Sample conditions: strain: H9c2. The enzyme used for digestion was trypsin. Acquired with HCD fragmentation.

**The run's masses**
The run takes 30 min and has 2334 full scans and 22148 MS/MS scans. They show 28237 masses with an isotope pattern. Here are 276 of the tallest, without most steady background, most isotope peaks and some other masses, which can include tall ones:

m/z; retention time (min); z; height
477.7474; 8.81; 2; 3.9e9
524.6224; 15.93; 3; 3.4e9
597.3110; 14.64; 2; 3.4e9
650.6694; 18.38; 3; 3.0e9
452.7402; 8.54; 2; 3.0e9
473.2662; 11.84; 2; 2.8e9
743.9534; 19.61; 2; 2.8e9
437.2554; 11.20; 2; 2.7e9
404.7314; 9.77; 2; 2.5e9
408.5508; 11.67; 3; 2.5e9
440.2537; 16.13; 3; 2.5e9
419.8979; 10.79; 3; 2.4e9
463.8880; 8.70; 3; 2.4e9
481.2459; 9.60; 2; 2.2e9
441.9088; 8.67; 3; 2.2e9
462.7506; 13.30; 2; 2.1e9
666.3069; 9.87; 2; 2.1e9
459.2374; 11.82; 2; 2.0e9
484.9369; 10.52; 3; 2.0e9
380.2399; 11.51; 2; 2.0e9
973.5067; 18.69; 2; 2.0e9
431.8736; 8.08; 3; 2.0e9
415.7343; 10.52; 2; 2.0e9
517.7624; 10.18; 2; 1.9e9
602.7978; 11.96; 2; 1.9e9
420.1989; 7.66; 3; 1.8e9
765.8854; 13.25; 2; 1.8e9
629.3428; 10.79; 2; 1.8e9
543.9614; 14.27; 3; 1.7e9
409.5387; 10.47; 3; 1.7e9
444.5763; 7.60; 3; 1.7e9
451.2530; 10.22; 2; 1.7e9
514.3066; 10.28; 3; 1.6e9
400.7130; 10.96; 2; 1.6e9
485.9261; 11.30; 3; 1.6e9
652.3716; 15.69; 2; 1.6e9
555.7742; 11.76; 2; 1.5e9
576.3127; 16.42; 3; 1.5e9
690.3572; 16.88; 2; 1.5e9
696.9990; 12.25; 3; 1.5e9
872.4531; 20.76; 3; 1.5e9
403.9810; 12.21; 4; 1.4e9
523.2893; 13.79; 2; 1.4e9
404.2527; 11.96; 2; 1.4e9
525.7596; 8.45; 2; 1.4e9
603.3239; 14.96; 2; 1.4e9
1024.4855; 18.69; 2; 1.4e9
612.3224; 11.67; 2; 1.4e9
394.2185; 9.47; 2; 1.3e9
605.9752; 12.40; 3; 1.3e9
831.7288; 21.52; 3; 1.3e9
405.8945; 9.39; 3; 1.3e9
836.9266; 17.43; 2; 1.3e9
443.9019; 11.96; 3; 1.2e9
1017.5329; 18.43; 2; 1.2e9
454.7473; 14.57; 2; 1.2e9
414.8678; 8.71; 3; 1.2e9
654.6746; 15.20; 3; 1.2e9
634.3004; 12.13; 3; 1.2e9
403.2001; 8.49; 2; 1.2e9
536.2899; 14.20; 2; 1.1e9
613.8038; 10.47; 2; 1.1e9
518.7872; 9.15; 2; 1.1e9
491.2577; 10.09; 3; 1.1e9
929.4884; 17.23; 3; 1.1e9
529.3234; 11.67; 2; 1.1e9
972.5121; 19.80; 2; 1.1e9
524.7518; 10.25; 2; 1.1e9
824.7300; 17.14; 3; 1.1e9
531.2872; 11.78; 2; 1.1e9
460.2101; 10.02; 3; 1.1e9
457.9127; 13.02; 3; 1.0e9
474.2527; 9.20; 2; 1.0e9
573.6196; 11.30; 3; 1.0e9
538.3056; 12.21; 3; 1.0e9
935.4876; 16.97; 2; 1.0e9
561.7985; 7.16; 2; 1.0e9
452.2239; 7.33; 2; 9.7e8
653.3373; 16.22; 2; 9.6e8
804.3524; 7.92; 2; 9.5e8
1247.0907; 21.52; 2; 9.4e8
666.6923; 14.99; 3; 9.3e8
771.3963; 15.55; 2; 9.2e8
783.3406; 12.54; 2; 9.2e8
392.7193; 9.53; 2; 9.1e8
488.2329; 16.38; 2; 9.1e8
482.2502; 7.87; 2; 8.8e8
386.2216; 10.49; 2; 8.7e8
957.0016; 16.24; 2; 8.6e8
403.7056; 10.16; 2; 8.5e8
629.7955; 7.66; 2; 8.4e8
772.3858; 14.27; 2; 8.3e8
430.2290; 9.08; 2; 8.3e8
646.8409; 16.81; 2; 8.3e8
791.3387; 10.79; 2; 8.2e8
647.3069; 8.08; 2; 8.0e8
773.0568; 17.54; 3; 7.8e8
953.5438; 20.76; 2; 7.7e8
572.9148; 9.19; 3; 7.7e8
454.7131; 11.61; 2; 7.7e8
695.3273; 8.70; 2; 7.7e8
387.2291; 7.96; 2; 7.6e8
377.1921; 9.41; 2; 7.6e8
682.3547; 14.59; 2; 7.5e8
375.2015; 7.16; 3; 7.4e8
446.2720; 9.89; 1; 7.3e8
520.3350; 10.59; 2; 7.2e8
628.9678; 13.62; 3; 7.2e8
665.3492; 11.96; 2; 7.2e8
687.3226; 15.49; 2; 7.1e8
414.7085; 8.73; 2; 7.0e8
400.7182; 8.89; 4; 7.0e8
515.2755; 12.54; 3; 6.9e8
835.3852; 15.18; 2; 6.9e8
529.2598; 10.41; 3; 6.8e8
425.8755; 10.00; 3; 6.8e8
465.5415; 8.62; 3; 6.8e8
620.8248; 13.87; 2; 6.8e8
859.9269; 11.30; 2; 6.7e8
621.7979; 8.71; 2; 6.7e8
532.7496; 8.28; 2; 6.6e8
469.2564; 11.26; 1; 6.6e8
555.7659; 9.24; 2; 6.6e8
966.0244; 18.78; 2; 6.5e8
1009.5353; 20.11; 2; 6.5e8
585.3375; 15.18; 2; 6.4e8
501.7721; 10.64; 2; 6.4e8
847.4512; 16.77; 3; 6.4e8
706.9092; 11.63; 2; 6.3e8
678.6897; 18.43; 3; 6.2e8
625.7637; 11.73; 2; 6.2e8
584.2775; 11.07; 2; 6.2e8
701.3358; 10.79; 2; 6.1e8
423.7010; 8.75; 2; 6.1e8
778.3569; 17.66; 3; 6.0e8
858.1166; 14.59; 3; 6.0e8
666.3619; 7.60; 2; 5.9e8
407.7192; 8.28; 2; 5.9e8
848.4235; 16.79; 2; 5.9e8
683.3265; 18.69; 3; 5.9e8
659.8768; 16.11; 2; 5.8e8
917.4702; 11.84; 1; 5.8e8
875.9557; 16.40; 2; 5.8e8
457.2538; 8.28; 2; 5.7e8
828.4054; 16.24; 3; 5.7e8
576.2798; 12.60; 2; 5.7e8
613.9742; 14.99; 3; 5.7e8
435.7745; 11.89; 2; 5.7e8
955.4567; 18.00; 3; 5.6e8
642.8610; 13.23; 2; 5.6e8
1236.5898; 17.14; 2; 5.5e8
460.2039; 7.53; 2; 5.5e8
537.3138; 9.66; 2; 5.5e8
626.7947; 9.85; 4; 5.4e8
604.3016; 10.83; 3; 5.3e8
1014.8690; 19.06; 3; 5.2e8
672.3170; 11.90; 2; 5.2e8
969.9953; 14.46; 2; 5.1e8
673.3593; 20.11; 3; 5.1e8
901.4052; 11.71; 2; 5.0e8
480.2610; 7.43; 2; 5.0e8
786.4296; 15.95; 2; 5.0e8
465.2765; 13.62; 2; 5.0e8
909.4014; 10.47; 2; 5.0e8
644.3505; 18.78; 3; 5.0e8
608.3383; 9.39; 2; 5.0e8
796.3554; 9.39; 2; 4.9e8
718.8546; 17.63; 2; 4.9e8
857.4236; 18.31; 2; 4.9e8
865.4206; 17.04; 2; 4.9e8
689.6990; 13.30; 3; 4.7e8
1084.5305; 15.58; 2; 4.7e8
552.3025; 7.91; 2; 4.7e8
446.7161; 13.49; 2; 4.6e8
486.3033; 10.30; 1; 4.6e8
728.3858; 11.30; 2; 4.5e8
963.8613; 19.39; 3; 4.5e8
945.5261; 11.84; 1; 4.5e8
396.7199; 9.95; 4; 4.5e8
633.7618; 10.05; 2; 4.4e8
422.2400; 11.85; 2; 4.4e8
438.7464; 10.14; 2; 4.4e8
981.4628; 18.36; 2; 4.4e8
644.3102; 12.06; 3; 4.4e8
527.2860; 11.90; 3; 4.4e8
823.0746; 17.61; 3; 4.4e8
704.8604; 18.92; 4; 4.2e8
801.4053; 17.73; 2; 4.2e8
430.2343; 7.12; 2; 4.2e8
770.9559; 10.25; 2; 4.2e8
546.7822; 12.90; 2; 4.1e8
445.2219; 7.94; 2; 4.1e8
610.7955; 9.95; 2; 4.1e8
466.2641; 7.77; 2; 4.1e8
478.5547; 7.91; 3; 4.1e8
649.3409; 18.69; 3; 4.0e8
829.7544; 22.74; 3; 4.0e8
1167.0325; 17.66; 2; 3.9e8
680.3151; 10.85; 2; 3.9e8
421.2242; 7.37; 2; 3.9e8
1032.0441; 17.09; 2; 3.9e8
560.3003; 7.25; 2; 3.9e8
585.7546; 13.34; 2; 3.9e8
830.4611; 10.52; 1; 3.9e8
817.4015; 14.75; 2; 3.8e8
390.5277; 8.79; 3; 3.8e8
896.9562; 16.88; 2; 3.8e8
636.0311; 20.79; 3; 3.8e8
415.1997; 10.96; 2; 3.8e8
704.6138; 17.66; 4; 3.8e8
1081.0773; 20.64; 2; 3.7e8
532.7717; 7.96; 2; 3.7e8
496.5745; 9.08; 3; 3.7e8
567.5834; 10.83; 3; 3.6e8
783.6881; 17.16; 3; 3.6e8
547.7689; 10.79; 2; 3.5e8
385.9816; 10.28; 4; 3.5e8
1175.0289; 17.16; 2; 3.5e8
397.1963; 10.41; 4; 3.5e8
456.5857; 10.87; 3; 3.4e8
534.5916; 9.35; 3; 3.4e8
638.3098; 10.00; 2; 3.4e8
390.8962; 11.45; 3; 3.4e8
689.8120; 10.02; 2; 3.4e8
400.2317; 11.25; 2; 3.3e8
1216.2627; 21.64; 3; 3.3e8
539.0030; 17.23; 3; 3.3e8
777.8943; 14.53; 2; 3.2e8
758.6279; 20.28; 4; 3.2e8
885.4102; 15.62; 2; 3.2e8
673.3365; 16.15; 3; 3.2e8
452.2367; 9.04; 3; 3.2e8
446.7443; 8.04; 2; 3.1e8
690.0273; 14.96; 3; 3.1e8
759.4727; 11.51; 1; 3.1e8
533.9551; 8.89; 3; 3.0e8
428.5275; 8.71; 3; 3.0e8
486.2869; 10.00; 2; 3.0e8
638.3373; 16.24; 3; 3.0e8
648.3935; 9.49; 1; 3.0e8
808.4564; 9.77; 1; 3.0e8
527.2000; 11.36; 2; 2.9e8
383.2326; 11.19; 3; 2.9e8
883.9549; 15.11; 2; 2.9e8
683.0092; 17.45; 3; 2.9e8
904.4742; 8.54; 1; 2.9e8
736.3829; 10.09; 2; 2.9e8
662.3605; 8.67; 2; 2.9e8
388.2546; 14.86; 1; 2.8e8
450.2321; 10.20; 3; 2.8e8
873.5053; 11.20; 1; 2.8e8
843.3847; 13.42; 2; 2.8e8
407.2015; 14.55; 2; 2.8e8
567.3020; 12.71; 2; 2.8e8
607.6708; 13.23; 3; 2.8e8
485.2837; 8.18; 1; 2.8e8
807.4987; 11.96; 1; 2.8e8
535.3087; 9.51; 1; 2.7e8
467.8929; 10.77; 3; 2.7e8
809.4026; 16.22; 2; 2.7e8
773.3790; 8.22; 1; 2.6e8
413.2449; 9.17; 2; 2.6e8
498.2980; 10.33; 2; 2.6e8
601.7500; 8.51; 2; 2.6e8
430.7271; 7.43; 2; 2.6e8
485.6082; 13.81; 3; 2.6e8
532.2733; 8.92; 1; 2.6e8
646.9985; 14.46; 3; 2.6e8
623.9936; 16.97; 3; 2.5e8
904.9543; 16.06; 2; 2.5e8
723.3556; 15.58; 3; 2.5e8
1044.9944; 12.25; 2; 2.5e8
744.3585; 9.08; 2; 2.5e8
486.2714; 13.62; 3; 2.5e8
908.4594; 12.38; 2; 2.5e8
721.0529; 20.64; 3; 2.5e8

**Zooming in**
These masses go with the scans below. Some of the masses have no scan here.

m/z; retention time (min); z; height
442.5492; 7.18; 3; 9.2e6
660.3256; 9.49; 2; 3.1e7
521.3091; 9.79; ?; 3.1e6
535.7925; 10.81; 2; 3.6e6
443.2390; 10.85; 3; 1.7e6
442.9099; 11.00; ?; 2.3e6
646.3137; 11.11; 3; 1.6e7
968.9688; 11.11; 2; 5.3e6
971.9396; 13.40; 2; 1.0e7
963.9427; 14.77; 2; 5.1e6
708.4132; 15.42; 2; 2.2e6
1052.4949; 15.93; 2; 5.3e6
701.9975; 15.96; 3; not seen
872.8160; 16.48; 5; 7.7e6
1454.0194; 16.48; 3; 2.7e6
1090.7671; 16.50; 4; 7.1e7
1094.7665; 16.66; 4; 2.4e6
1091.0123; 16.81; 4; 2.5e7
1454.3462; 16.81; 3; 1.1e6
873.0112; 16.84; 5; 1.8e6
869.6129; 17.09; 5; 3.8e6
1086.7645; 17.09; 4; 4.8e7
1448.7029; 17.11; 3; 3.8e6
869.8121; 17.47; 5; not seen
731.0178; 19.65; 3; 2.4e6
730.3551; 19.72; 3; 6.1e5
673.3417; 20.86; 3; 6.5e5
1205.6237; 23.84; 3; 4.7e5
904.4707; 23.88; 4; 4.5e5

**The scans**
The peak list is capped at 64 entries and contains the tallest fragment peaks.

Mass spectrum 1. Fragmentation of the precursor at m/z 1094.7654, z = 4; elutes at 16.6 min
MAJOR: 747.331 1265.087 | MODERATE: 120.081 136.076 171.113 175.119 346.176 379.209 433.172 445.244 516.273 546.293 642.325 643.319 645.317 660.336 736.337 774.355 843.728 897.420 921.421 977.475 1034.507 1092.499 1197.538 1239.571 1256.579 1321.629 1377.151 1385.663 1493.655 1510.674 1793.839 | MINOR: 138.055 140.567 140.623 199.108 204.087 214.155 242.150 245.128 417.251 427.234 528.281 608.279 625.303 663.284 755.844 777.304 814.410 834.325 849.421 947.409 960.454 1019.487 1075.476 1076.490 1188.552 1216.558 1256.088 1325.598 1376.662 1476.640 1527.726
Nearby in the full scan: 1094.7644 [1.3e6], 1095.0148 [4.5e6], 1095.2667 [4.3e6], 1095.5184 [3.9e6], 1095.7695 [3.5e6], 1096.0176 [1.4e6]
Fragment annotation:
- y1 +R, 175.119
- y3 +GF, 379.209
- y4 +H, 516.273
- y5 +E, 645.317
- y6 +E, 774.355
- y7 +F, 921.421
- y8 +I, 1034.507
- y9 +M(+31.99), 1197.538
- y10 +Q, 1325.598
- y12 +GQ, 1510.674
- y12²⁺, 755.844
- y15 +PSV, 1793.839
- y15²⁺, 897.420
- y21²⁺, 1216.558
- y22²⁺ +P, 1265.087
- y22³⁺, 843.728
- y23²⁺ +L, 1321.629
- y24²⁺ +Q, 1385.663
- y27²⁺ +NGI, 1527.726
- y33³⁺, 1239.571
- b2 +TP, 199.108
- b3 +F, 346.176
- b4 +V, 445.244
- b5 +T, 546.293
- b6 +N, 660.336
- b8 +PG, 814.410
- b9 +Y, 977.475
- b10 +D, 1092.499
- b14, 1493.655
- y12-NH3²⁺, 747.331
- y22-H2O²⁺, 1256.088
- y22-NH3²⁺, 1256.579
- y24-H2O²⁺, 1376.662
- y24-NH3²⁺, 1377.151
- b4-H2O, 427.234
- b5-H2O, 528.281
- b6-H2O, 642.325
- b9-NH3, 960.454
- b10-NH3, 1075.476
- b14-NH3, 1476.640
- a2, 171.113
- a4, 417.251
- internal-IQ-CO, 214.155
- internal-IQ, 242.150
- internal-PF, 245.128
- internal-PGYD, 433.172
- internal-PGTSHQ, 608.279
- imm(F), 120.081
- imm(Y), 136.076
Proposed peptide: TPFVTNPGYDTENGIQLPGTSHQQPSVGQQM(+31.99)IFEEHGFR [probable, 90%]

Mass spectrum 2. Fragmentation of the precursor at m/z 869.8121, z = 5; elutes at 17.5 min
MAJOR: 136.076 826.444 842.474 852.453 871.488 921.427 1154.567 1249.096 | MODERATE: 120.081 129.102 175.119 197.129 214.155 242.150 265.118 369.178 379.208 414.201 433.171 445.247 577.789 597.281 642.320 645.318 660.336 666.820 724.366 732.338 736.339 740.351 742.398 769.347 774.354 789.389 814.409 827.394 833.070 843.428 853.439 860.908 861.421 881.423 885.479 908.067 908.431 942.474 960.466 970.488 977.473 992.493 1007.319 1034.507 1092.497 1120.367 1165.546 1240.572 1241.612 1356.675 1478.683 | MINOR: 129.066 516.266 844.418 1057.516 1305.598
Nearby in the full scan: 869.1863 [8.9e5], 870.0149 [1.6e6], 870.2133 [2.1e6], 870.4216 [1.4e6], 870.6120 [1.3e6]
Against scan 1, this peptide measures about 31.01 Da lighter. The peaks in common include scan 1's b10, y1, y3, y4, y5, y6, y7 and y8.
Fragment annotation:
- y1 +R, 175.119
- y3 +GF, 379.208
- y4 +H, 516.266
- y5 +E, 645.318
- y6 +E, 774.354
- y7 +F, 921.427
- y8 +I, 1034.507
- y9 +M, 1165.546
- y12 +GQQ, 1478.683
- y13²⁺ +V, 789.389
- y15²⁺ +PS, 881.423
- y22²⁺, 1249.096
- y22³⁺, 833.070
- b4, 445.247
- b6 +TN, 660.336
- b8 +PG, 814.409
- b9 +Y, 977.473
- b10 +D, 1092.497
- y22-NH3²⁺, 1240.572
- b6-H2O, 642.320
- b7-NH3, 740.351
- internal-N(+0.98)GIQ, 414.201
- internal-PGYD, 433.171
- imm(F), 120.081
- imm(Y), 136.076
Proposed peptide: TPFVTNPGYDTEN(+0.98)GIQLPGTSHQQPSVGQQMIFEEHGFR [likely, 75%]; else TPFVTNPGYDTENGIQLPGTSHQQPSVGQQMIFEEHGFR as its M+1 isotope [unlikely, 10%]

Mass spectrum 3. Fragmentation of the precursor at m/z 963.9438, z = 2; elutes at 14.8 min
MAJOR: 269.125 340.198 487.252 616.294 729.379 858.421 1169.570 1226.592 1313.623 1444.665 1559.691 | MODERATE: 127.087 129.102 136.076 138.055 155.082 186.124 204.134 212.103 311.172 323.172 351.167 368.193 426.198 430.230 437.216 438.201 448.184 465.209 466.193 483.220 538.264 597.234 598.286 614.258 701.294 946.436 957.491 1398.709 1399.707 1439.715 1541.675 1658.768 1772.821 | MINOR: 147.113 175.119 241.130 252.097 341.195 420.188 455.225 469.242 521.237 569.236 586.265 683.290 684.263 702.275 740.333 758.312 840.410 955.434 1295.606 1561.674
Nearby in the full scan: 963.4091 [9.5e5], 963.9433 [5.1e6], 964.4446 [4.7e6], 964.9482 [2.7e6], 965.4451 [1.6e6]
Fragment annotation:
- y1 +K, 147.113
- y2 +G, 204.134
- y4 +PE, 430.230
- y5 +G, 487.252
- y6 +E, 616.294
- y7 +I, 729.379
- y8 +E, 858.421
- y9 +V, 957.491
- y11 +PD, 1169.570
- y12 +G, 1226.592
- y13 +S, 1313.623
- y14 +M, 1444.665
- y15 +D, 1559.691
- y16 +V, 1658.768
- b2 +GP, 155.082
- b3 +N, 269.125
- b4 +V, 368.193
- b5 +D, 483.220
- b6 +M, 614.258
- b7 +S, 701.294
- b8 +G, 758.312
- y1-H2O, 129.102
- y2-H2O, 186.124
- y5-H2O, 469.242
- y6-H2O, 598.286
- y8-H2O, 840.410
- y13-H2O, 1295.606
- y15-H2O, 1541.675
- b3-NH3, 252.097
- b4-NH3, 351.167
- b5-H2O, 465.209
- b5-NH3, 466.193
- b6-NH3, 597.234
- b7-NH3, 684.263
- a2, 127.087
- a3, 241.130
- a4, 340.198
- a5, 455.225
- a6, 586.265
- parent-NH3²⁺, 955.434
- internal-PN, 212.103
- internal-PNV, 311.172
- internal-PNVD, 426.198
Proposed peptide: GPNVDMSGPDVEIEGPEGK [confident, 99%]

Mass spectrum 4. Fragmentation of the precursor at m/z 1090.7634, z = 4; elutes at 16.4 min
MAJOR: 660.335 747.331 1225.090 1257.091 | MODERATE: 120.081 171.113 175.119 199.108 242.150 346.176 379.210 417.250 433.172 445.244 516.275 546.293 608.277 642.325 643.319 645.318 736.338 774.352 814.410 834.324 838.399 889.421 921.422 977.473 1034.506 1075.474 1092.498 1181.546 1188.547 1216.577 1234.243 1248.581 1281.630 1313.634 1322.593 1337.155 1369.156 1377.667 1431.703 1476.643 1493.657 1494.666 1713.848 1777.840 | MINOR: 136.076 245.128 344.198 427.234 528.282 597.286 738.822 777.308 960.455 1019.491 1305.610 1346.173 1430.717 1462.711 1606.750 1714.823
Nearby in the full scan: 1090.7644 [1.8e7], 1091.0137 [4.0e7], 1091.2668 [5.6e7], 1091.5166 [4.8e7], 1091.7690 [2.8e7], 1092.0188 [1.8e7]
Relative to scan 1, this peptide measures about 16.01 Da lighter. The peaks in common include scan 1's b14, y1, y3, y4, y5, y6, y7 and y8. Shifted by that mass, divided by the ion's charge: that scan's y9 to 1181.546, y12 to 1494.666, y15 to 1777.840, y15²⁺ to 889.421, y22²⁺ to 1257.091.
Fragment annotation:
- y1 +R, 175.119
- y3 +GF, 379.210
- y4 +H, 516.275
- y5 +E, 645.318
- y6 +E, 774.352
- y7 +F, 921.422
- y8 +I, 1034.506
- y9 +M(+15.99), 1181.546
- y12 +GQQ, 1494.666
- y15 +PSV, 1777.840
- y15²⁺, 889.421
- y22²⁺, 1257.091
- y22³⁺, 838.399
- y23²⁺ +L, 1313.634
- y24²⁺ +Q, 1377.667
- y26²⁺ +GI, 1462.711
- y33³⁺, 1234.243
- b2 +TP, 199.108
- b3 +F, 346.176
- b4 +V, 445.244
- b5 +T, 546.293
- b6 +N, 660.335
- b8 +PG, 814.410
- b9 +Y, 977.473
- b10 +D, 1092.498
- b12 +TE, 1322.593
- b14 +NG, 1493.657
- b15 +I, 1606.750
- y15-CH4SO, 1713.848
- y22-CH4SO²⁺, 1225.090
- y22-NH3²⁺, 1248.581
- y23-CH4SO²⁺, 1281.630
- y24-NH3²⁺, 1369.156
- y26-CH4SO²⁺, 1430.717
- b4-H2O, 427.234
- b5-H2O, 528.282
- b6-H2O, 642.325
- b9-NH3, 960.455
- b10-NH3, 1075.474
- b14-NH3, 1476.643
- a2, 171.113
- a4, 417.250
- internal-IQ, 242.150
- internal-PF, 245.128
- internal-PFV, 344.198
- internal-PGYD, 433.172
- internal-PGTSHQ, 608.277
- imm(F), 120.081
- imm(Y), 136.076
Proposed peptide: TPFVTNPGYDTENGIQLPGTSHQQPSVGQQM(+15.99)IFEEHGFR [probable, 90%]; else PTFVTNPGYDTENGIQLPGTSHQQPSVGQQM(+15.99)IFEEHGFR [unlikely, 10%]

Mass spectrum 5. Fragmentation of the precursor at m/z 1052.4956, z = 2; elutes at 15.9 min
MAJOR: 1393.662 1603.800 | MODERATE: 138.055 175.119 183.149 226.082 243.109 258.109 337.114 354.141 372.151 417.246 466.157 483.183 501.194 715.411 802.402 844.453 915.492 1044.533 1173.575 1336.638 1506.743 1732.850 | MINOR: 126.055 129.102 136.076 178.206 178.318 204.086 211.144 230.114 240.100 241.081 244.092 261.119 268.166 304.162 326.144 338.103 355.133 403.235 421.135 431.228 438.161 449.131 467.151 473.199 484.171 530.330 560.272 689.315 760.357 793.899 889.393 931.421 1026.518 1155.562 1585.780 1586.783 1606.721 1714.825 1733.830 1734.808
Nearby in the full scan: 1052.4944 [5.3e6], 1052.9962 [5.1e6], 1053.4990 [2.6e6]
Fragment annotation:
- y1 +R, 175.119
- y2 +E, 304.162
- y3 +L, 417.246
- y4 +I, 530.330
- y6 +GQ, 715.411
- y7 +E, 844.453
- y8 +A, 915.492
- y9 +E, 1044.533
- y10 +E, 1173.575
- y11 +Y, 1336.638
- y12 +G, 1393.662
- y13 +L, 1506.743
- y14 +P, 1603.800
- y14²⁺, 802.402
- y15 +E, 1732.850
- b2 +EN, 244.092
- b3 +Q, 372.151
- b4 +E, 501.194
- b8, 931.421
- y9-H2O, 1026.518
- y10-H2O, 1155.562
- y14-H2O, 1585.780
- y14-NH3, 1586.783
- y15-H2O, 1714.825
- b2-H2O, 226.082
- b3-H2O, 354.141
- b4-H2O, 483.183
- b4-NH3, 484.171
- a4, 473.199
- internal-PL-CO, 183.149
- internal-PL, 211.144
- internal-QE-CO, 230.114
- internal-QE-H2O, 240.100
- internal-NQ, 243.109
- internal-QE, 258.109
- internal-PLG, 268.166
- internal-PLGY, 431.228
- internal-PLGYE, 560.272
- internal-PLGYEE, 689.315
- imm(Y), 136.076
Proposed peptide: ENQEPLGYEEAEGQILER [confident, 99%]

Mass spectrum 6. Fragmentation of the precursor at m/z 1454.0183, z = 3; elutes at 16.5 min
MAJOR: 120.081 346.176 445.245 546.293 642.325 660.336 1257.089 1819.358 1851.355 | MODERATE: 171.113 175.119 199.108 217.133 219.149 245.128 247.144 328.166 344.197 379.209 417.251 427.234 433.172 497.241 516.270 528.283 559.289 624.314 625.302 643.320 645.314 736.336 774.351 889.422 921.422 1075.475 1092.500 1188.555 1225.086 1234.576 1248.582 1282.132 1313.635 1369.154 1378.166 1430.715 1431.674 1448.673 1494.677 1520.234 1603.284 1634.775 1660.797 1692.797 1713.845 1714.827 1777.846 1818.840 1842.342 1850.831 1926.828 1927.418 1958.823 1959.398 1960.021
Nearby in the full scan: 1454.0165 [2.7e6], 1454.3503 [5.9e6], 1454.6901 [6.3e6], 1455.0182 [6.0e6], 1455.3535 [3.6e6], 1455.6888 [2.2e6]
Same neutral mass as scan 4, in a different charge state and at about the same time. Shared peaks include scan 4's y5, y6, y7, y12, y15, y15²⁺, y22²⁺ and y23²⁺.
Fragment annotation:
- y1 +R, 175.119
- y3 +GF, 379.209
- y4 +H, 516.270
- y5 +E, 645.314
- y6 +E, 774.351
- y7 +F, 921.422
- y12, 1494.677
- y15 +PSV, 1777.846
- y15²⁺, 889.422
- y22²⁺, 1257.089
- y23²⁺ +L, 1313.635
- y29²⁺, 1634.775
- b2 +TP, 199.108
- b3 +F, 346.176
- b4 +V, 445.245
- b5 +T, 546.293
- b6 +N, 660.336
- b10, 1092.500
- y15-CH4SO, 1713.845
- y22-CH4SO²⁺, 1225.086
- y22-NH3²⁺, 1248.582
- y24-NH3²⁺, 1369.154
- y33-NH3²⁺, 1842.342
- b3-H2O, 328.166
- b4-H2O, 427.234
- b5-H2O, 528.283
- b6-H2O, 642.325
- b10-NH3, 1075.475
- a2, 171.113
- a4, 417.251
- internal-PF-CO, 217.133
- internal-FV-CO, 219.149
- internal-PF, 245.128
- internal-FV, 247.144
- internal-PFV, 344.197
- internal-PGYD, 433.172
- internal-PFVTN, 559.289
- imm(F), 120.081
Proposed peptide: TPFVTNPGYDTENGIQLPGTSHQQPSVGQQM(+15.99)IFEEHGFR [probable, 90%]

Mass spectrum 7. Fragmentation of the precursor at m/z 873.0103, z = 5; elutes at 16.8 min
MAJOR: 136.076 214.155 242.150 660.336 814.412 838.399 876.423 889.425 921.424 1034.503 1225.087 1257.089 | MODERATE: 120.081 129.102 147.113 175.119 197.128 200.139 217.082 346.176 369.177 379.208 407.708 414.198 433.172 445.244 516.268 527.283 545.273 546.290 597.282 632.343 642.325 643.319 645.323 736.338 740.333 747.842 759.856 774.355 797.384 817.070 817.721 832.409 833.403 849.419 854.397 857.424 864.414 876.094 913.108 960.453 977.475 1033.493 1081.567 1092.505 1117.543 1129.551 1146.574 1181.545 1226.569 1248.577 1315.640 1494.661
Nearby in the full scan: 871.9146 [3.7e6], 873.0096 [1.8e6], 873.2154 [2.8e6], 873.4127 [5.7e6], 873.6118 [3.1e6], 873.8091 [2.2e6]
Against scan 6, the neutral mass is about 0.98 Da heavier. The peaks in common include scan 6's y1, y3, y4, y5, y6, y7, y15²⁺ and y22²⁺.
Fragment annotation:
- y1 +R, 175.119
- y3 +GF, 379.208
- y4 +H, 516.268
- y5 +E, 645.323
- y6 +E, 774.355
- y7 +F, 921.424
- y8 +I, 1034.503
- y9 +M(+15.99), 1181.545
- y12²⁺ +GQQ, 747.842
- y13²⁺ +V, 797.384
- y15²⁺ +PS, 889.425
- y22²⁺, 1257.089
- y22³⁺, 838.399
- y23³⁺ +L, 876.094
- b3 +TPF, 346.176
- b4 +V, 445.244
- b5 +T, 546.290
- b6 +N, 660.336
- b8 +PG, 814.412
- b9 +Y, 977.475
- b10 +D, 1092.505
- b14, 1494.661
- y9-CH4SO, 1117.543
- y15-CH4SO²⁺, 857.424
- y22-CH4SO²⁺, 1225.087
- y22-NH3²⁺, 1248.577
- b6-H2O, 642.325
- b6-NH3, 643.319
- b9-NH3, 960.453
- a6, 632.343
- internal-IQ-CO, 214.155
- internal-DT, 217.082
- internal-IQ, 242.150
- internal-N(+0.98)GIQ, 414.198
- internal-PGYD, 433.172
- imm(F), 120.081
- imm(Y), 136.076
- y23³⁺ 13C, 876.423
Proposed peptide: TPFVTNPGYDTEN(+0.98)GIQLPGTSHQQPSVGQQM(+15.99)IFEEHGFR [likely, 80%]; else TPFVTNPGYDTENGIQLPGTSHQQPSVGQQM(+15.99)IFEEHGFR as its M+1 isotope [unlikely, 5%]

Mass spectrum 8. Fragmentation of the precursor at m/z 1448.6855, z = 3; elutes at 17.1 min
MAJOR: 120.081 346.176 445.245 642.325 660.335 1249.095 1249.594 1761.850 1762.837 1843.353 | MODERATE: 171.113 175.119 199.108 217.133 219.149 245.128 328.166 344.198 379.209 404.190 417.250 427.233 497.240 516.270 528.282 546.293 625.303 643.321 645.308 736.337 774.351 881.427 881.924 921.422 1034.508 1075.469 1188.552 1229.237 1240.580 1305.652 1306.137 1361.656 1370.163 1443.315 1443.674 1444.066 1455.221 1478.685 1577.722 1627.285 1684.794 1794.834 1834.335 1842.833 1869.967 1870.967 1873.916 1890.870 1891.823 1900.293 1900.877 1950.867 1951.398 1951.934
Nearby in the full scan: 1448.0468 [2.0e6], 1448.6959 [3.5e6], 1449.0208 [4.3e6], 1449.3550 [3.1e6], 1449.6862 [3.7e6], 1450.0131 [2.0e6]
Against scan 4, the neutral mass is about 15.99 Da lighter. The peaks in common include that scan's b6, y1, y3, y4, y5, y6, y7 and y8. Moved by the same mass, divided by the ion's charge: scan 4's y12 to 1478.685, y15 to 1761.850, y15²⁺ to 881.427, y22²⁺ to 1249.095.
Fragment annotation:
- y1 +R, 175.119
- y3 +GF, 379.209
- y4 +H, 516.270
- y5 +E, 645.308
- y6 +E, 774.351
- y7 +F, 921.422
- y8 +I, 1034.508
- y12, 1478.685
- y15 +PSV, 1761.850
- y15²⁺, 881.427
- y22²⁺, 1249.095
- b2 +TP, 199.108
- b3 +F, 346.176
- b4 +V, 445.245
- b5 +T, 546.293
- b6 +N, 660.335
- y22-NH3²⁺, 1240.580
- y33-NH3²⁺, 1834.335
- y34-H2O²⁺, 1890.870
- b3-H2O, 328.166
- b4-H2O, 427.233
- b5-H2O, 528.282
- b6-H2O, 642.325
- b10-NH3, 1075.469
- a2, 171.113
- a4, 417.250
- internal-PF-CO, 217.133
- internal-PF, 245.128
- internal-PFV, 344.198
- imm(F), 120.081
- y15²⁺ 13C, 881.924
- y22²⁺ 13C, 1249.594
Proposed peptide: TPFVTNPGYDTENGIQLPGTSHQQPSVGQQMIFEEHGFR [probable, 90%]

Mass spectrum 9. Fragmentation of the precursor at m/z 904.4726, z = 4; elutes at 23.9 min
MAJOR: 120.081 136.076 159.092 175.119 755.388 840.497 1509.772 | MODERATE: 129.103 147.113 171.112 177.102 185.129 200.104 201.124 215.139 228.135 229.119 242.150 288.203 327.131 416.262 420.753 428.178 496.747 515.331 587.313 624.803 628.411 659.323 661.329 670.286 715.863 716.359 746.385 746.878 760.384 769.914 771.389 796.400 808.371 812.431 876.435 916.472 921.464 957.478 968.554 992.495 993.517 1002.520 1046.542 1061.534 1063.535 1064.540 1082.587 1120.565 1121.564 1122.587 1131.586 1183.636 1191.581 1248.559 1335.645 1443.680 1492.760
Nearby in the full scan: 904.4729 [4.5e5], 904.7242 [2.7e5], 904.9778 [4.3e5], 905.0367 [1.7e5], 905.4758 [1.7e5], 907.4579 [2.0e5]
Fragment annotation:
- y1 +R, 175.119
- y2 +L, 288.203
- y3 +Q, 416.262
- y4 +V, 515.331
- y5 +I, 628.411
- y7 +PD, 840.497
- y7²⁺, 420.753
- y8 +Q, 968.554
- y9 +N, 1082.587
- y10 +T, 1183.636
- y13 +PDN, 1509.772
- y13²⁺, 755.388
- b7, 808.371
- b8 +L, 921.464
- b9 +A, 992.495
- b10 +A, 1063.535
- b11 +Q, 1191.581
- b13 +GS, 1335.645
- y13-NH3, 1492.760
- y13-H2O²⁺, 746.385
- y13-NH3²⁺, 746.878
- internal-LA, 185.129
- internal-AQ, 200.104
- internal-SI, 201.124
- internal-NL, 228.135
- internal-DI, 229.119
- internal-QL, 242.150
- internal-PDN, 327.131
- internal-PDNT, 428.178
- imm(F), 120.081
- imm(Y), 136.076
- b10 13C, 1064.540
Proposed peptide: MSQYANLLAAQGSIAAALAFLPDNTNQPDIVQLR [probable, 90%]
Apparently also in the isolation window: SADFVVEAIGTEVGTLGFSIEGPSQAK, charge 3, m/z 903.79; its peaks: y1 147.113, y6 587.313, y7 716.359, y9 916.472, y11 1120.565

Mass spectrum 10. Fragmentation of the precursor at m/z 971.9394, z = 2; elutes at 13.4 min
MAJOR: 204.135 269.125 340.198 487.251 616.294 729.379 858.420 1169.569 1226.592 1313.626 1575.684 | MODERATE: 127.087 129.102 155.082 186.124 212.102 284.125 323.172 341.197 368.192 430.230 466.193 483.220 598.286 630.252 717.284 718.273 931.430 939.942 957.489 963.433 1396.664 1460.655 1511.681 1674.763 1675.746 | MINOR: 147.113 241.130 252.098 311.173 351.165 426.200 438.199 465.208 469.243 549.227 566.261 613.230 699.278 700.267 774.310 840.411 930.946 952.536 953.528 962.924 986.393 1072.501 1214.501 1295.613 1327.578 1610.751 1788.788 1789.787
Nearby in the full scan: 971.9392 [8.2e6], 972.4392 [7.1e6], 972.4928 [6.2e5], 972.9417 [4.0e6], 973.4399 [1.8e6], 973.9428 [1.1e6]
Relative to scan 3, this peptide measures about 15.99 Da heavier. Shared peaks include scan 3's y5, y6, y7, y8, y9, y11, y12 and y13. Shifted by that mass: that scan's b6 to 630.252, b7 to 717.284, b8 to 774.310, y14 to 1460.655, y15 to 1575.684.
Fragment annotation:
- y1 +K, 147.113
- y2 +G, 204.135
- y4 +PE, 430.230
- y5 +G, 487.251
- y6 +E, 616.294
- y7 +I, 729.379
- y8 +E, 858.420
- y9 +V, 957.489
- y11 +PD, 1169.569
- y12 +G, 1226.592
- y13 +S, 1313.626
- y14 +M(+15.99), 1460.655
- y15 +D, 1575.684
- y16 +V, 1674.763
- y17 +N, 1788.788
- b2 +GP, 155.082
- b3 +N, 269.125
- b4 +V, 368.192
- b5 +D, 483.220
- b6 +M(+15.99), 630.252
- b7 +S, 717.284
- b8 +G, 774.310
- b10 +PD, 986.393
- b12 +VE, 1214.501
- b13 +I, 1327.578
- y1-H2O, 129.102
- y2-H2O, 186.124
- y5-H2O, 469.243
- y6-H2O, 598.286
- y8-H2O, 840.411
- y13-H2O, 1295.613
- y14-CH4SO, 1396.664
- y15-CH4SO, 1511.681
- y16-CH4SO, 1610.751
- b3-NH3, 252.098
- b4-NH3, 351.165
- b5-H2O, 465.208
- b5-NH3, 466.193
- b6-CH4SO, 566.261
- b6-NH3, 613.230
- b7-H2O, 699.278
- b7-NH3, 700.267
- b17-CH4SO, 1675.746
- a2, 127.087
- a3, 241.130
- a4, 340.198
- parent-CH4SO²⁺, 939.942
- parent-NH3²⁺, 963.433
- internal-PN, 212.102
- internal-EGP, 284.125
- internal-PNV, 311.173
- internal-PNVD, 426.200
- y17 13C, 1789.787
Proposed peptide: GPNVDM(+15.99)SGPDVEIEGPEGK [confident, 99%]

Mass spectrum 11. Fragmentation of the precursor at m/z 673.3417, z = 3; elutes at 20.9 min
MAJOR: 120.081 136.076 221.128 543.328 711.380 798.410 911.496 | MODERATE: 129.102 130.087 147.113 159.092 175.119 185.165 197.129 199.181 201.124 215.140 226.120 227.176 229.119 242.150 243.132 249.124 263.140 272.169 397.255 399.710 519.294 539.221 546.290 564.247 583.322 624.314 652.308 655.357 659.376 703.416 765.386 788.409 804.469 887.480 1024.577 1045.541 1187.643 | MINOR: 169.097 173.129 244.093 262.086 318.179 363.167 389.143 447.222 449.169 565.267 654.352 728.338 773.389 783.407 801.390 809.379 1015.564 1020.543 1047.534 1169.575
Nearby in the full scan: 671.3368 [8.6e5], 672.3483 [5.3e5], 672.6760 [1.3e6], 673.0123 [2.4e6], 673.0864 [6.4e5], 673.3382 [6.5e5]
Fragment annotation: no ion series assigned
Proposed peptide: not identified

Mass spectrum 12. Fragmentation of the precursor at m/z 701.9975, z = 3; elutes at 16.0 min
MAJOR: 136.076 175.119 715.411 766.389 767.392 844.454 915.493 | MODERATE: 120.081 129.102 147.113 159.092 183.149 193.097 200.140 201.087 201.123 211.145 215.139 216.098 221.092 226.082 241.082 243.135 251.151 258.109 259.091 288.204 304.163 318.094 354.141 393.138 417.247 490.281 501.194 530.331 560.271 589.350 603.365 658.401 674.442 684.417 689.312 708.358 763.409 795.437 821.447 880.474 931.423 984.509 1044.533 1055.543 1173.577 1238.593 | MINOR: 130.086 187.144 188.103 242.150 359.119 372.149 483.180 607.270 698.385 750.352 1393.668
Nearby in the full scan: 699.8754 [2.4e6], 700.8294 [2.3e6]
Same neutral mass as scan 5, at another charge and at about the same time. Recurring here: scan 5's y3, y4, y6, y7, y8, y9, y10 and y12.
Fragment annotation:
- y1 +R, 175.119
- y2 +E, 304.163
- y3 +L, 417.247
- y4 +I, 530.331
- y6 +GQ, 715.411
- y7 +E, 844.454
- y8 +A, 915.493
- y9 +E, 1044.533
- y10 +E, 1173.577
- y12 +GY, 1393.668
- b3 +ENQ, 372.149
- b4 +E, 501.194
- b8, 931.423
- y6-NH3, 698.385
- b2-H2O, 226.082
- b3-H2O, 354.141
- b4-H2O, 483.180
- a2, 216.098
- internal-PL-CO, 183.149
- internal-GY-CO, 193.097
- internal-EA, 201.087
- internal-PL, 211.145
- internal-LE-CO, 215.139
- internal-GY, 221.092
- internal-EE-H2O, 241.082
- internal-QI, 242.150
- internal-LE, 243.135
- internal-QE, 258.109
- internal-EE, 259.091
- internal-PLGYE, 560.271
- internal-PLGYEE, 689.312
- imm(Y), 136.076
Proposed peptide: ENQEPLGYEEAEGQILER [confident, 99%]

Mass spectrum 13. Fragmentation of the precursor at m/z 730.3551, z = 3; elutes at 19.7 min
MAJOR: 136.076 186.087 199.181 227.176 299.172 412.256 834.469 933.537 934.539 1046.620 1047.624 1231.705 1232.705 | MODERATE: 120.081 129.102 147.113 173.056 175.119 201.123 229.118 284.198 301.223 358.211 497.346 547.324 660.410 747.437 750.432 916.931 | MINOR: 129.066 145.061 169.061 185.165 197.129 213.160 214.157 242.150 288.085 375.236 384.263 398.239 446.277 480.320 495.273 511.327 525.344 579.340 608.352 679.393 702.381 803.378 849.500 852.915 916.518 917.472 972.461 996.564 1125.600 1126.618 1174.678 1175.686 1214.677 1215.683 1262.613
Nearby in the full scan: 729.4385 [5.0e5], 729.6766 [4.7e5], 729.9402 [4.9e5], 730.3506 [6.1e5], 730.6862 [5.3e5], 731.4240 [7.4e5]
Fragment annotation:
- y1 +R, 175.119
- y6, 702.381
- y11, 1262.613
- y14²⁺ +DDL, 803.378
- y15²⁺ +V, 852.915
- y17²⁺ +GA, 916.931
- b2 +DL, 229.118
- y18-NH3²⁺, 972.461
- a2, 201.123
Proposed peptide: DLQGAVDDLDADMKEVEAVR [probable, 90%]
Apparently also in the isolation window: LIGQIVSSITASLR, charge 2, m/z 729.44; its peaks: b2 227.176, b3 284.198, y3 375.236, b4 412.256, y4 446.277, b5 525.344, y5 547.324, y6 660.410, y7 747.437, y8 834.469, y9 933.537, y10 1046.620, y11 1174.678, y12 1231.705

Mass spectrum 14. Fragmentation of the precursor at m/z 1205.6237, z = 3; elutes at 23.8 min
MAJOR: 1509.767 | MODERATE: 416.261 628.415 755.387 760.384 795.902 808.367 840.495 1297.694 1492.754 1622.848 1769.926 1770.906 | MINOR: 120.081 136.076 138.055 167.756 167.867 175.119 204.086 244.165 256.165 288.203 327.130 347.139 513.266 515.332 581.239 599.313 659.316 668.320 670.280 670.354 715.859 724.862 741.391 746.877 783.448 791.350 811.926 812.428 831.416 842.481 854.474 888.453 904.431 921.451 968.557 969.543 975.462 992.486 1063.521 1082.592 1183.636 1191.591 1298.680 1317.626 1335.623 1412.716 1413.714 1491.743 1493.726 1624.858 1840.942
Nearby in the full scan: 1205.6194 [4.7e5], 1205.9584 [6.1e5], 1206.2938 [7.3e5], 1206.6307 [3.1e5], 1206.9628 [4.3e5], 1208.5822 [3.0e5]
Same neutral mass as scan 9, at another charge and at about the same time. The peaks in common include scan 9's y4, y5, y7, y8, y9, y10, y13 and y13²⁺.
Fragment annotation:
- y1 +R, 175.119
- y2 +L, 288.203
- y3 +Q, 416.261
- y4 +V, 515.332
- y5 +I, 628.415
- y7 +PD, 840.495
- y8 +Q, 968.557
- y9 +N, 1082.592
- y10 +T, 1183.636
- y11 +N, 1297.694
- y12 +D, 1412.716
- y13 +P, 1509.767
- y13²⁺, 755.387
- y14 +L, 1622.848
- y14²⁺, 811.926
- y15 +F, 1769.926
- y16 +A, 1840.942
- b3 +MSQ, 347.139
- b5 +YA, 581.239
- b7 +NL, 808.367
- b8 +L, 921.451
- b9 +A, 992.486
- b10 +A, 1063.521
- b11 +Q, 1191.591
- b13 +GS, 1335.623
- y13-H2O, 1491.743
- y13-NH3, 1492.754
- y13-NH3²⁺, 746.877
- b8-NH3, 904.431
- b9-NH3, 975.462
- b13-H2O, 1317.626
- internal-LAA, 256.165
- internal-PDN, 327.130
- internal-PDNTNQ, 670.280
- imm(F), 120.081
- imm(Y), 136.076
- y14²⁺ 13C, 812.428
- y12 13C, 1413.714
Proposed peptide: MSQYANLLAAQGSIAAALAFLPDNTNQPDIVQLR [confident, 99%]

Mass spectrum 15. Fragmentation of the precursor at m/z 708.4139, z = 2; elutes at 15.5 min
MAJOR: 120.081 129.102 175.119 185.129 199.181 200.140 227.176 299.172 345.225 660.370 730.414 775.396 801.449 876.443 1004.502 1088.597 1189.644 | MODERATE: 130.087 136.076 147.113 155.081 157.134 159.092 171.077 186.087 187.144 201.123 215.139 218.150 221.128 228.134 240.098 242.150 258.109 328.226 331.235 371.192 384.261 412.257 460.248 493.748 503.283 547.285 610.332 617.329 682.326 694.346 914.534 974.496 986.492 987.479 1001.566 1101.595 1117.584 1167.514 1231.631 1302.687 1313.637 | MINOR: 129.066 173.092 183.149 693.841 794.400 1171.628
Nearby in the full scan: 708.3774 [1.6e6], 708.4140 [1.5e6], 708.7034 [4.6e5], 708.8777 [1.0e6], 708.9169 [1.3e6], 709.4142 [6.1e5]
Fragment annotation:
- y1 +K, 147.113
- y2 +A, 218.150
- y3 +L, 331.235
- y5 +GD, 503.283
- y6 +N, 617.329
- y7 +L, 730.414
- y8 +A, 801.449
- y9 +L, 914.534
- y10 +S, 1001.566
- y11 +S, 1088.597
- y12 +T, 1189.644
- b2 +IL, 227.176
- b3 +T, 328.226
- y1-H2O, 129.102
- y1-NH3, 130.087
- y2-H2O, 200.140
- y2-NH3, 201.123
- y12-H2O, 1171.628
- a2, 199.181
Proposed peptide: ILTSSLALNGDLAK [probable, 90%]
Apparently also in the isolation window: IANLQTDLSDGLR, charge 2, m/z 708.38; its peaks: y1 175.119, b2 185.129, b3 299.172, y3 345.225, b4 412.257, y5 547.285, y6 660.370, y7 775.396, y8 876.443, y9 1004.502, y10 1117.584, y11 1231.631

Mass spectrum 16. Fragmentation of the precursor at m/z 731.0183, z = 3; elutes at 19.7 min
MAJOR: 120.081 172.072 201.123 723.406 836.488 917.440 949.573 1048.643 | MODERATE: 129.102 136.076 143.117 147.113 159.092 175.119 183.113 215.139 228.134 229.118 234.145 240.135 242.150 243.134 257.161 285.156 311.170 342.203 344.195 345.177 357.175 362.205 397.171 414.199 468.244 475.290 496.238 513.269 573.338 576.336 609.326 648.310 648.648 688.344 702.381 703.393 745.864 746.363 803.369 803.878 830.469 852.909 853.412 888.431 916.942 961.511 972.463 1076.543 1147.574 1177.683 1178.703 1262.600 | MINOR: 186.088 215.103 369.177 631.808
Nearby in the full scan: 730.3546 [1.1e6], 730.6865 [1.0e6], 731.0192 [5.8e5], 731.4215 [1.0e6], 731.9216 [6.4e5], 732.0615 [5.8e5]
Fragment annotation:
- y1 +R, 175.119
- y5, 573.338
- y6 +E, 702.381
- y7 +K, 830.469
- y8 +M, 961.511
- y9 +D, 1076.543
- y10 +A, 1147.574
- y11 +D, 1262.600
- y11²⁺, 631.808
- y12²⁺ +L, 688.344
- y13²⁺ +D, 745.864
- y14²⁺ +D, 803.369
- y15²⁺ +V, 852.909
- y16²⁺ +A, 888.431
- y17²⁺ +G, 916.942
- b2 +DL, 229.118
- b3 +Q, 357.175
- b4 +G, 414.199
- y2-NH3, 257.161
- y18-NH3²⁺, 972.463
- b4-NH3, 397.171
- a2, 201.123
- internal-GAV, 228.134
- y13²⁺ 13C, 746.363
- y14²⁺ 13C, 803.878
- y15²⁺ 13C, 853.412
- y17²⁺ 13C, 917.440
Proposed peptide: DLQGAVDDLDADMKEVEAVR as its M+2 isotope [confident, 99%]

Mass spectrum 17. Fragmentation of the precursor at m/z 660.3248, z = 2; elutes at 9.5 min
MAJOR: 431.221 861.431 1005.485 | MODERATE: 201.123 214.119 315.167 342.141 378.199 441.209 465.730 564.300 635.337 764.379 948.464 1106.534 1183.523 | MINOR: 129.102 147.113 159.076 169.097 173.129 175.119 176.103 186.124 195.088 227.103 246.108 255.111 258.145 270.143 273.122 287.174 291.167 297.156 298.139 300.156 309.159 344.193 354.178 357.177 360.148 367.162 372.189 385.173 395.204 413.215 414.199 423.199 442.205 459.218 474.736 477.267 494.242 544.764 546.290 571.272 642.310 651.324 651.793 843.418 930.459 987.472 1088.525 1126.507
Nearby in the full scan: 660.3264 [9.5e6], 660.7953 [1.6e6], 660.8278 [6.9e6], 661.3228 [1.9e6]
Fragment annotation:
- y1 +K, 147.113
- y3 +GS, 291.167
- y4 +S, 378.199
- y5 +V, 477.267
- y6 +S, 564.300
- y7 +A, 635.337
- y8 +E, 764.379
- y9 +P, 861.431
- y9²⁺, 431.221
- y10 +S, 948.464
- y10²⁺, 474.736
- y11 +G, 1005.485
- y12 +T, 1106.534
- b3 +GGV, 214.119
- b4 +T, 315.167
- b5 +G, 372.189
- b6 +S, 459.218
- y1-H2O, 129.102
- y6-H2O, 546.290
- y9-H2O, 843.418
- y10-H2O, 930.459
- y10-H2O²⁺, 465.730
- y11-H2O, 987.472
- y11-H2O²⁺, 494.242
- y12-H2O, 1088.525
- y12-H2O²⁺, 544.764
- b4-H2O, 297.156
- b5-H2O, 354.178
- b6-H2O, 441.209
- a3, 186.124
- a4, 287.174
- a5, 344.193
- parent-H2O²⁺, 651.324
- internal-TG, 159.076
- internal-VT-CO, 173.129
- internal-VT, 201.123
- internal-PE, 227.103
- internal-TGS, 246.108
- internal-GVT, 258.145
- internal-PEA, 298.139
- internal-SPEA, 385.173
- internal-PEASVS, 571.272
Proposed peptide: GGVTGSPEASVSGSK [confident, 99%]

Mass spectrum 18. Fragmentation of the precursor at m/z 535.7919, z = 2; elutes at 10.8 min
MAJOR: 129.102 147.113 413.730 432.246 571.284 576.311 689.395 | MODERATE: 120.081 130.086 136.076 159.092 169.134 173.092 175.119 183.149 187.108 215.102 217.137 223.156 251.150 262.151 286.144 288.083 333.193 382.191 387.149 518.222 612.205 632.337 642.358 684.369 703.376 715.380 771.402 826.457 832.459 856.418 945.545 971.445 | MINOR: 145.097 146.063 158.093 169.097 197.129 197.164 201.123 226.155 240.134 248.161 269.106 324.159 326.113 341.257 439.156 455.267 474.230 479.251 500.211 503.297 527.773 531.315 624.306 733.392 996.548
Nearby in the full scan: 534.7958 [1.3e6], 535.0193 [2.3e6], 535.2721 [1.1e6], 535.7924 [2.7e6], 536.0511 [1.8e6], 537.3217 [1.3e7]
Fragment annotation:
- y1 +R, 175.119
- y2 +S, 262.151
- y5 +SNL, 576.311
- y6 +L, 689.395
- y7 +H, 826.457
- y7²⁺, 413.730
- y8²⁺ +M, 479.251
- b3 +LMH, 382.191
- y1-NH3, 158.093
- a2, 217.137
Proposed peptide: LMHLSNLSR [confident, 99%]
Apparently also in the isolation window: VDGDLPPDSR, charge 2, m/z 535.76; its peaks: b2 215.102, b4 387.149, y4 474.230, y5 571.284, y6 684.369, y8 856.418, y9 971.445

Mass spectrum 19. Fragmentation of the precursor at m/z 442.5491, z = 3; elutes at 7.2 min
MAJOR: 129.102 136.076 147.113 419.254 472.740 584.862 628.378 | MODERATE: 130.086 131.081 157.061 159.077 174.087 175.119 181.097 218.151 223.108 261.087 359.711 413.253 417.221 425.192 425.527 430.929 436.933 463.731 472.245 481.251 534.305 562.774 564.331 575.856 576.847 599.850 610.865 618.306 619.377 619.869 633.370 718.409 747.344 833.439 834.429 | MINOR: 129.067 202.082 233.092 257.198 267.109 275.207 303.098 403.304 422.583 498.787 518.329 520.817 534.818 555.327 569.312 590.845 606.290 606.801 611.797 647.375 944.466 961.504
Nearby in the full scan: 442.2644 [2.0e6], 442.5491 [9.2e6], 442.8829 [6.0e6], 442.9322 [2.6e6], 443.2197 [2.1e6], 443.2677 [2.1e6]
Fragment annotation:
- y1 +K, 147.113
- y2 +K, 275.207
- y3 +K, 403.304
- y4 +D, 518.329
- y5 +E, 647.375
- y6 +A, 718.409
- y6²⁺, 359.711
- y7 +D, 833.439
- y7²⁺, 417.221
- y8 +Q, 961.504
- y8²⁺, 481.251
- y9²⁺ +Y, 562.774
- y10²⁺ +S, 606.290
- b2 +NS, 202.082
- y1-H2O, 129.102
- y1-NH3, 130.086
- y2-H2O, 257.198
- y8-NH3, 944.466
- y8-H2O²⁺, 472.245
- y8-NH3²⁺, 472.740
- a2, 174.087
- imm(Y), 136.076
Proposed peptide: NSYQDAEDKKK [confident, 99%]

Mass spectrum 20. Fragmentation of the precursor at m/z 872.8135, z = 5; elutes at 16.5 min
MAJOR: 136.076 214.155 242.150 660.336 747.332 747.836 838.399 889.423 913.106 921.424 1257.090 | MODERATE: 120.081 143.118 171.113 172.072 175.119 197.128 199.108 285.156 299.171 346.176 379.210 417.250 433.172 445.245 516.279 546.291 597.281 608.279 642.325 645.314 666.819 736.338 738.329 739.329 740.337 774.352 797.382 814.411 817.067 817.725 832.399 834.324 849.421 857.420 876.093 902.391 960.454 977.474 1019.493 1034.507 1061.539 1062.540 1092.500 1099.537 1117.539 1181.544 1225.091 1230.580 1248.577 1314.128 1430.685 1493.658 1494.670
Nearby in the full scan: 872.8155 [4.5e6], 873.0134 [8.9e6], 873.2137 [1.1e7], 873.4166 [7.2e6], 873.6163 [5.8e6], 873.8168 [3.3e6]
The same neutral mass as scan 6, at another charge and at about the same time. The peaks in common include that scan's y1, y3, y5, y6, y7, y12, y15²⁺ and y22²⁺.
Fragment annotation:
- y1 +R, 175.119
- y3 +GF, 379.210
- y5 +EH, 645.314
- y6 +E, 774.352
- y7 +F, 921.424
- y8 +I, 1034.507
- y9 +M(+15.99), 1181.544
- y12 +GQQ, 1494.670
- y13²⁺ +V, 797.382
- y15²⁺ +PS, 889.423
- y22²⁺, 1257.090
- y22³⁺, 838.399
- y23³⁺ +L, 876.093
- b2 +TP, 199.108
- b3 +F, 346.176
- b4 +V, 445.245
- b5 +T, 546.291
- b6 +N, 660.336
- b8 +PG, 814.411
- b9 +Y, 977.474
- b10 +D, 1092.500
- b14, 1493.658
- y9-CH4SO, 1117.539
- y12-CH4SO, 1430.685
- y12-NH3²⁺, 739.329
- y15-CH4SO²⁺, 857.420
- y22-CH4SO²⁺, 1225.091
- y22-NH3²⁺, 1248.577
- b6-H2O, 642.325
- b9-NH3, 960.454
- a2, 171.113
- a4, 417.250
- internal-NG, 172.072
- internal-IQ-CO, 214.155
- internal-IQ, 242.150
- internal-NGI, 285.156
- internal-GIQ, 299.171
- internal-PGYD, 433.172
- internal-PGTSHQ, 608.279
- imm(F), 120.081
- imm(Y), 136.076
Proposed peptide: TPFVTNPGYDTENGIQLPGTSHQQPSVGQQM(+15.99)IFEEHGFR [probable, 95%]

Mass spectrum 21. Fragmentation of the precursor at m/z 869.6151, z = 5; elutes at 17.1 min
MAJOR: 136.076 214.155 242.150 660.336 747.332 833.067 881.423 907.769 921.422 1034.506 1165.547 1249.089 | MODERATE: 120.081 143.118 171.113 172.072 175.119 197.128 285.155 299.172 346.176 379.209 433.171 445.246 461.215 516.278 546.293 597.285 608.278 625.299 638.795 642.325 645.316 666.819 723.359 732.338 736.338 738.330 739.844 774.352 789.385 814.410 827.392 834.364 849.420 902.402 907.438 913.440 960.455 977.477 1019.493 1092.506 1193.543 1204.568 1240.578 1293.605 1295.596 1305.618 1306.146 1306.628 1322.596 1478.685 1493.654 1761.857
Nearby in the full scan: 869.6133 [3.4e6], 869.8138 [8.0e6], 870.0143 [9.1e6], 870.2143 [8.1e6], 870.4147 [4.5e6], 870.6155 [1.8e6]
Same neutral mass as scan 8, at another charge and at about the same time. The peaks in common include that scan's y5, y6, y7, y8, y12, y15, y15²⁺ and y22²⁺.
Fragment annotation:
- y1 +R, 175.119
- y3 +GF, 379.209
- y5 +EH, 645.316
- y6 +E, 774.352
- y7 +F, 921.422
- y7²⁺, 461.215
- y8 +I, 1034.506
- y9 +M, 1165.547
- y10 +Q, 1293.605
- y12 +GQ, 1478.685
- y12²⁺, 739.844
- y13²⁺ +V, 789.385
- y15 +PS, 1761.857
- y15²⁺, 881.423
- y22²⁺, 1249.089
- y22³⁺, 833.067
- y23²⁺ +L, 1305.618
- y24³⁺ +Q, 913.440
- b3 +TPF, 346.176
- b4 +V, 445.246
- b5 +T, 546.293
- b6 +N, 660.336
- b8 +PG, 814.410
- b9 +Y, 977.477
- b10 +D, 1092.506
- b11 +T, 1193.543
- b12 +E, 1322.596
- b14 +NG, 1493.654
- y10-NH3²⁺, 638.795
- y22-NH3²⁺, 1240.578
- b6-H2O, 642.325
- b9-NH3, 960.455
- a2, 171.113
- internal-NG, 172.072
- internal-IQ-CO, 214.155
- internal-IQ, 242.150
- internal-NGI, 285.155
- internal-GIQ, 299.172
- internal-PGYD, 433.171
- internal-PGTSHQ, 608.278
- imm(F), 120.081
- imm(Y), 136.076
Proposed peptide: TPFVTNPGYDTENGIQLPGTSHQQPSVGQQMIFEEHGFR [probable, 90%]; else PTFVTNPGYDTENGIQLPGTSHQQPSVGQQMIFEEHGFR [unlikely, 5%]

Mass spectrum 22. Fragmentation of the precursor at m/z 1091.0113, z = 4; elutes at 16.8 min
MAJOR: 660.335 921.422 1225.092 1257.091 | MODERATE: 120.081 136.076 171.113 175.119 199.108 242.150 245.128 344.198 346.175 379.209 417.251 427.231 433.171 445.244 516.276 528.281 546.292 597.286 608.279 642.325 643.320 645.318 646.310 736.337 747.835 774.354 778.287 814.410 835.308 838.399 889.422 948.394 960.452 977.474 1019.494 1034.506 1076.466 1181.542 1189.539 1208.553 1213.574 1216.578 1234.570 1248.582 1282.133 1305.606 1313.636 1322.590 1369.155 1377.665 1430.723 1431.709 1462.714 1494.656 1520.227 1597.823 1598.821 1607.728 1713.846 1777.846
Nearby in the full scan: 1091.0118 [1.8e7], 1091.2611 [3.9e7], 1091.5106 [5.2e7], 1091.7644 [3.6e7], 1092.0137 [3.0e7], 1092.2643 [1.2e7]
Relative to scan 6, the neutral mass is about 0.98 Da heavier. Shared peaks include that scan's y3, y5, y6, y7, y15, y15²⁺, y22²⁺ and y23²⁺.
Fragment annotation:
- y1 +R, 175.119
- y3 +GF, 379.209
- y5 +EH, 645.318
- y6 +E, 774.354
- y7 +F, 921.422
- y8 +I, 1034.506
- y9 +M(+15.99), 1181.542
- y15, 1777.846
- y15²⁺, 889.422
- y21²⁺, 1208.553
- y22²⁺ +P, 1257.091
- y22³⁺, 838.399
- y23²⁺ +L, 1313.636
- y24²⁺ +Q, 1377.665
- y27²⁺ +N(+0.98)GI, 1520.227
- y33³⁺, 1234.570
- b2 +TP, 199.108
- b3 +F, 346.175
- b4 +V, 445.244
- b5 +T, 546.292
- b6 +N, 660.335
- b8 +PG, 814.410
- b9 +Y, 977.474
- b12 +DTE, 1322.590
- b15 +N(+0.98)GI, 1607.728
- y15-CH4SO, 1713.846
- y22-CH4SO²⁺, 1225.092
- y22-NH3²⁺, 1248.582
- y24-NH3²⁺, 1369.155
- b4-H2O, 427.231
- b5-H2O, 528.281
- b6-H2O, 642.325
- b9-NH3, 960.452
- a2, 171.113
- a4, 417.251
- internal-IQ, 242.150
- internal-PF, 245.128
- internal-PFV, 344.198
- internal-PGYD, 433.171
- internal-PGTSHQ, 608.279
- imm(F), 120.081
- imm(Y), 136.076
Proposed peptide: TPFVTNPGYDTEN(+0.98)GIQLPGTSHQQPSVGQQM(+15.99)IFEEHGFR [probable, 95%]

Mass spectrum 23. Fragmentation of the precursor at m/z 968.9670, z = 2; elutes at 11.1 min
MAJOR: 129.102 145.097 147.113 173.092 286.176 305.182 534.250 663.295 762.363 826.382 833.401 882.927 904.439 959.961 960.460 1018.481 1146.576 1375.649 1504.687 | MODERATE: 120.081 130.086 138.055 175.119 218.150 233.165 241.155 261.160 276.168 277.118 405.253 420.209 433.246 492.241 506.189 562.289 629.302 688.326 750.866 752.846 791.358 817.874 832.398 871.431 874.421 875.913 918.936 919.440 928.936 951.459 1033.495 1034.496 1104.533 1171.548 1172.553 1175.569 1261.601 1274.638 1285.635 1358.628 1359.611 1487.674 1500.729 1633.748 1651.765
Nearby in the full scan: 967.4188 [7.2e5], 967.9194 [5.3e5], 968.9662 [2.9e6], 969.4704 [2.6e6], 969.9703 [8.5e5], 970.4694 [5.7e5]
Fragment annotation:
- y1 +K, 147.113
- y2 +A, 218.150
- y3 +S, 305.182
- y4 +D, 420.209
- y5 +N, 534.250
- y6 +E, 663.295
- y7 +V, 762.363
- y8 +A, 833.401
- y9 +A, 904.439
- y10 +N, 1018.481
- y11 +K, 1146.576
- y12 +D, 1261.601
- y13 +N, 1375.649
- y13²⁺, 688.326
- y14 +E, 1504.687
- y14²⁺, 752.846
- y15 +F, 1651.765
- y15²⁺, 826.382
- y16²⁺ +L, 882.927
- b2 +TA, 173.092
- b3 +L, 286.176
- b4 +F, 433.246
- b5 +E, 562.289
- b7 +ND, 791.358
- b9 +KN, 1033.495
- b10 +A, 1104.533
- b11 +A, 1175.569
- b12 +V, 1274.638
- y1-H2O, 129.102
- y1-NH3, 130.086
- y13-NH3, 1358.628
- y14-NH3, 1487.674
- y15-H2O, 1633.748
- y15-NH3²⁺, 817.874
- a2, 145.097
- parent-H2O²⁺, 959.961
- parent-NH3²⁺, 960.460
- internal-LF-CO, 233.165
- internal-LF, 261.160
- internal-FE, 277.118
- internal-FEND, 506.189
- imm(F), 120.081
Proposed peptide: TALFENDKNAAVENDSAK [confident, 99%]

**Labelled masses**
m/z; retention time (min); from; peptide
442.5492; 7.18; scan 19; NSYQDAEDKKK
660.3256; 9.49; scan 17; GGVTGSPEASVSGSK
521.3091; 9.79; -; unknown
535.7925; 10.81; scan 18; LMHLSNLSR
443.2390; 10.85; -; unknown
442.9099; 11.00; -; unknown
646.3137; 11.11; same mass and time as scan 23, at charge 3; TALFENDKNAAVENDSAK
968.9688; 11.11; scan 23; TALFENDKNAAVENDSAK
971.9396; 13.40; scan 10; GPNVDM(+15.99)SGPDVEIEGPEGK
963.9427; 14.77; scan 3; GPNVDMSGPDVEIEGPEGK
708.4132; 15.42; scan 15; ILTSSLALNGDLAK
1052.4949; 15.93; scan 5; ENQEPLGYEEAEGQILER
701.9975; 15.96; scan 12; ENQEPLGYEEAEGQILER
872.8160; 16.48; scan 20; TPFVTNPGYDTENGIQLPGTSHQQPSVGQQM(+15.99)IFEEHGFR
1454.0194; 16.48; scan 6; TPFVTNPGYDTENGIQLPGTSHQQPSVGQQM(+15.99)IFEEHGFR
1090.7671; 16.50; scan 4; TPFVTNPGYDTENGIQLPGTSHQQPSVGQQM(+15.99)IFEEHGFR
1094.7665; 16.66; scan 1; TPFVTNPGYDTENGIQLPGTSHQQPSVGQQM(+31.99)IFEEHGFR
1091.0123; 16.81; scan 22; TPFVTNPGYDTEN(+0.98)GIQLPGTSHQQPSVGQQM(+15.99)IFEEHGFR
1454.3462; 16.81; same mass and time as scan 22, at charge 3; TPFVTNPGYDTEN(+0.98)GIQLPGTSHQQPSVGQQM(+15.99)IFEEHGFR
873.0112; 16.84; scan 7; TPFVTNPGYDTEN(+0.98)GIQLPGTSHQQPSVGQQM(+15.99)IFEEHGFR (uncertain)
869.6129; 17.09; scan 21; TPFVTNPGYDTENGIQLPGTSHQQPSVGQQMIFEEHGFR
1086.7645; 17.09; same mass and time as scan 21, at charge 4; TPFVTNPGYDTENGIQLPGTSHQQPSVGQQMIFEEHGFR
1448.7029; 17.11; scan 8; TPFVTNPGYDTENGIQLPGTSHQQPSVGQQMIFEEHGFR
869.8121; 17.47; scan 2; TPFVTNPGYDTEN(+0.98)GIQLPGTSHQQPSVGQQMIFEEHGFR (uncertain)
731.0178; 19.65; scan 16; DLQGAVDDLDADMKEVEAVR as its M+2 isotope
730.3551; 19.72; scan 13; DLQGAVDDLDADMKEVEAVR
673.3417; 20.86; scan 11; unknown
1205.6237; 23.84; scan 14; MSQYANLLAAQGSIAAALAFLPDNTNQPDIVQLR
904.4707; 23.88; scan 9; MSQYANLLAAQGSIAAALAFLPDNTNQPDIVQLR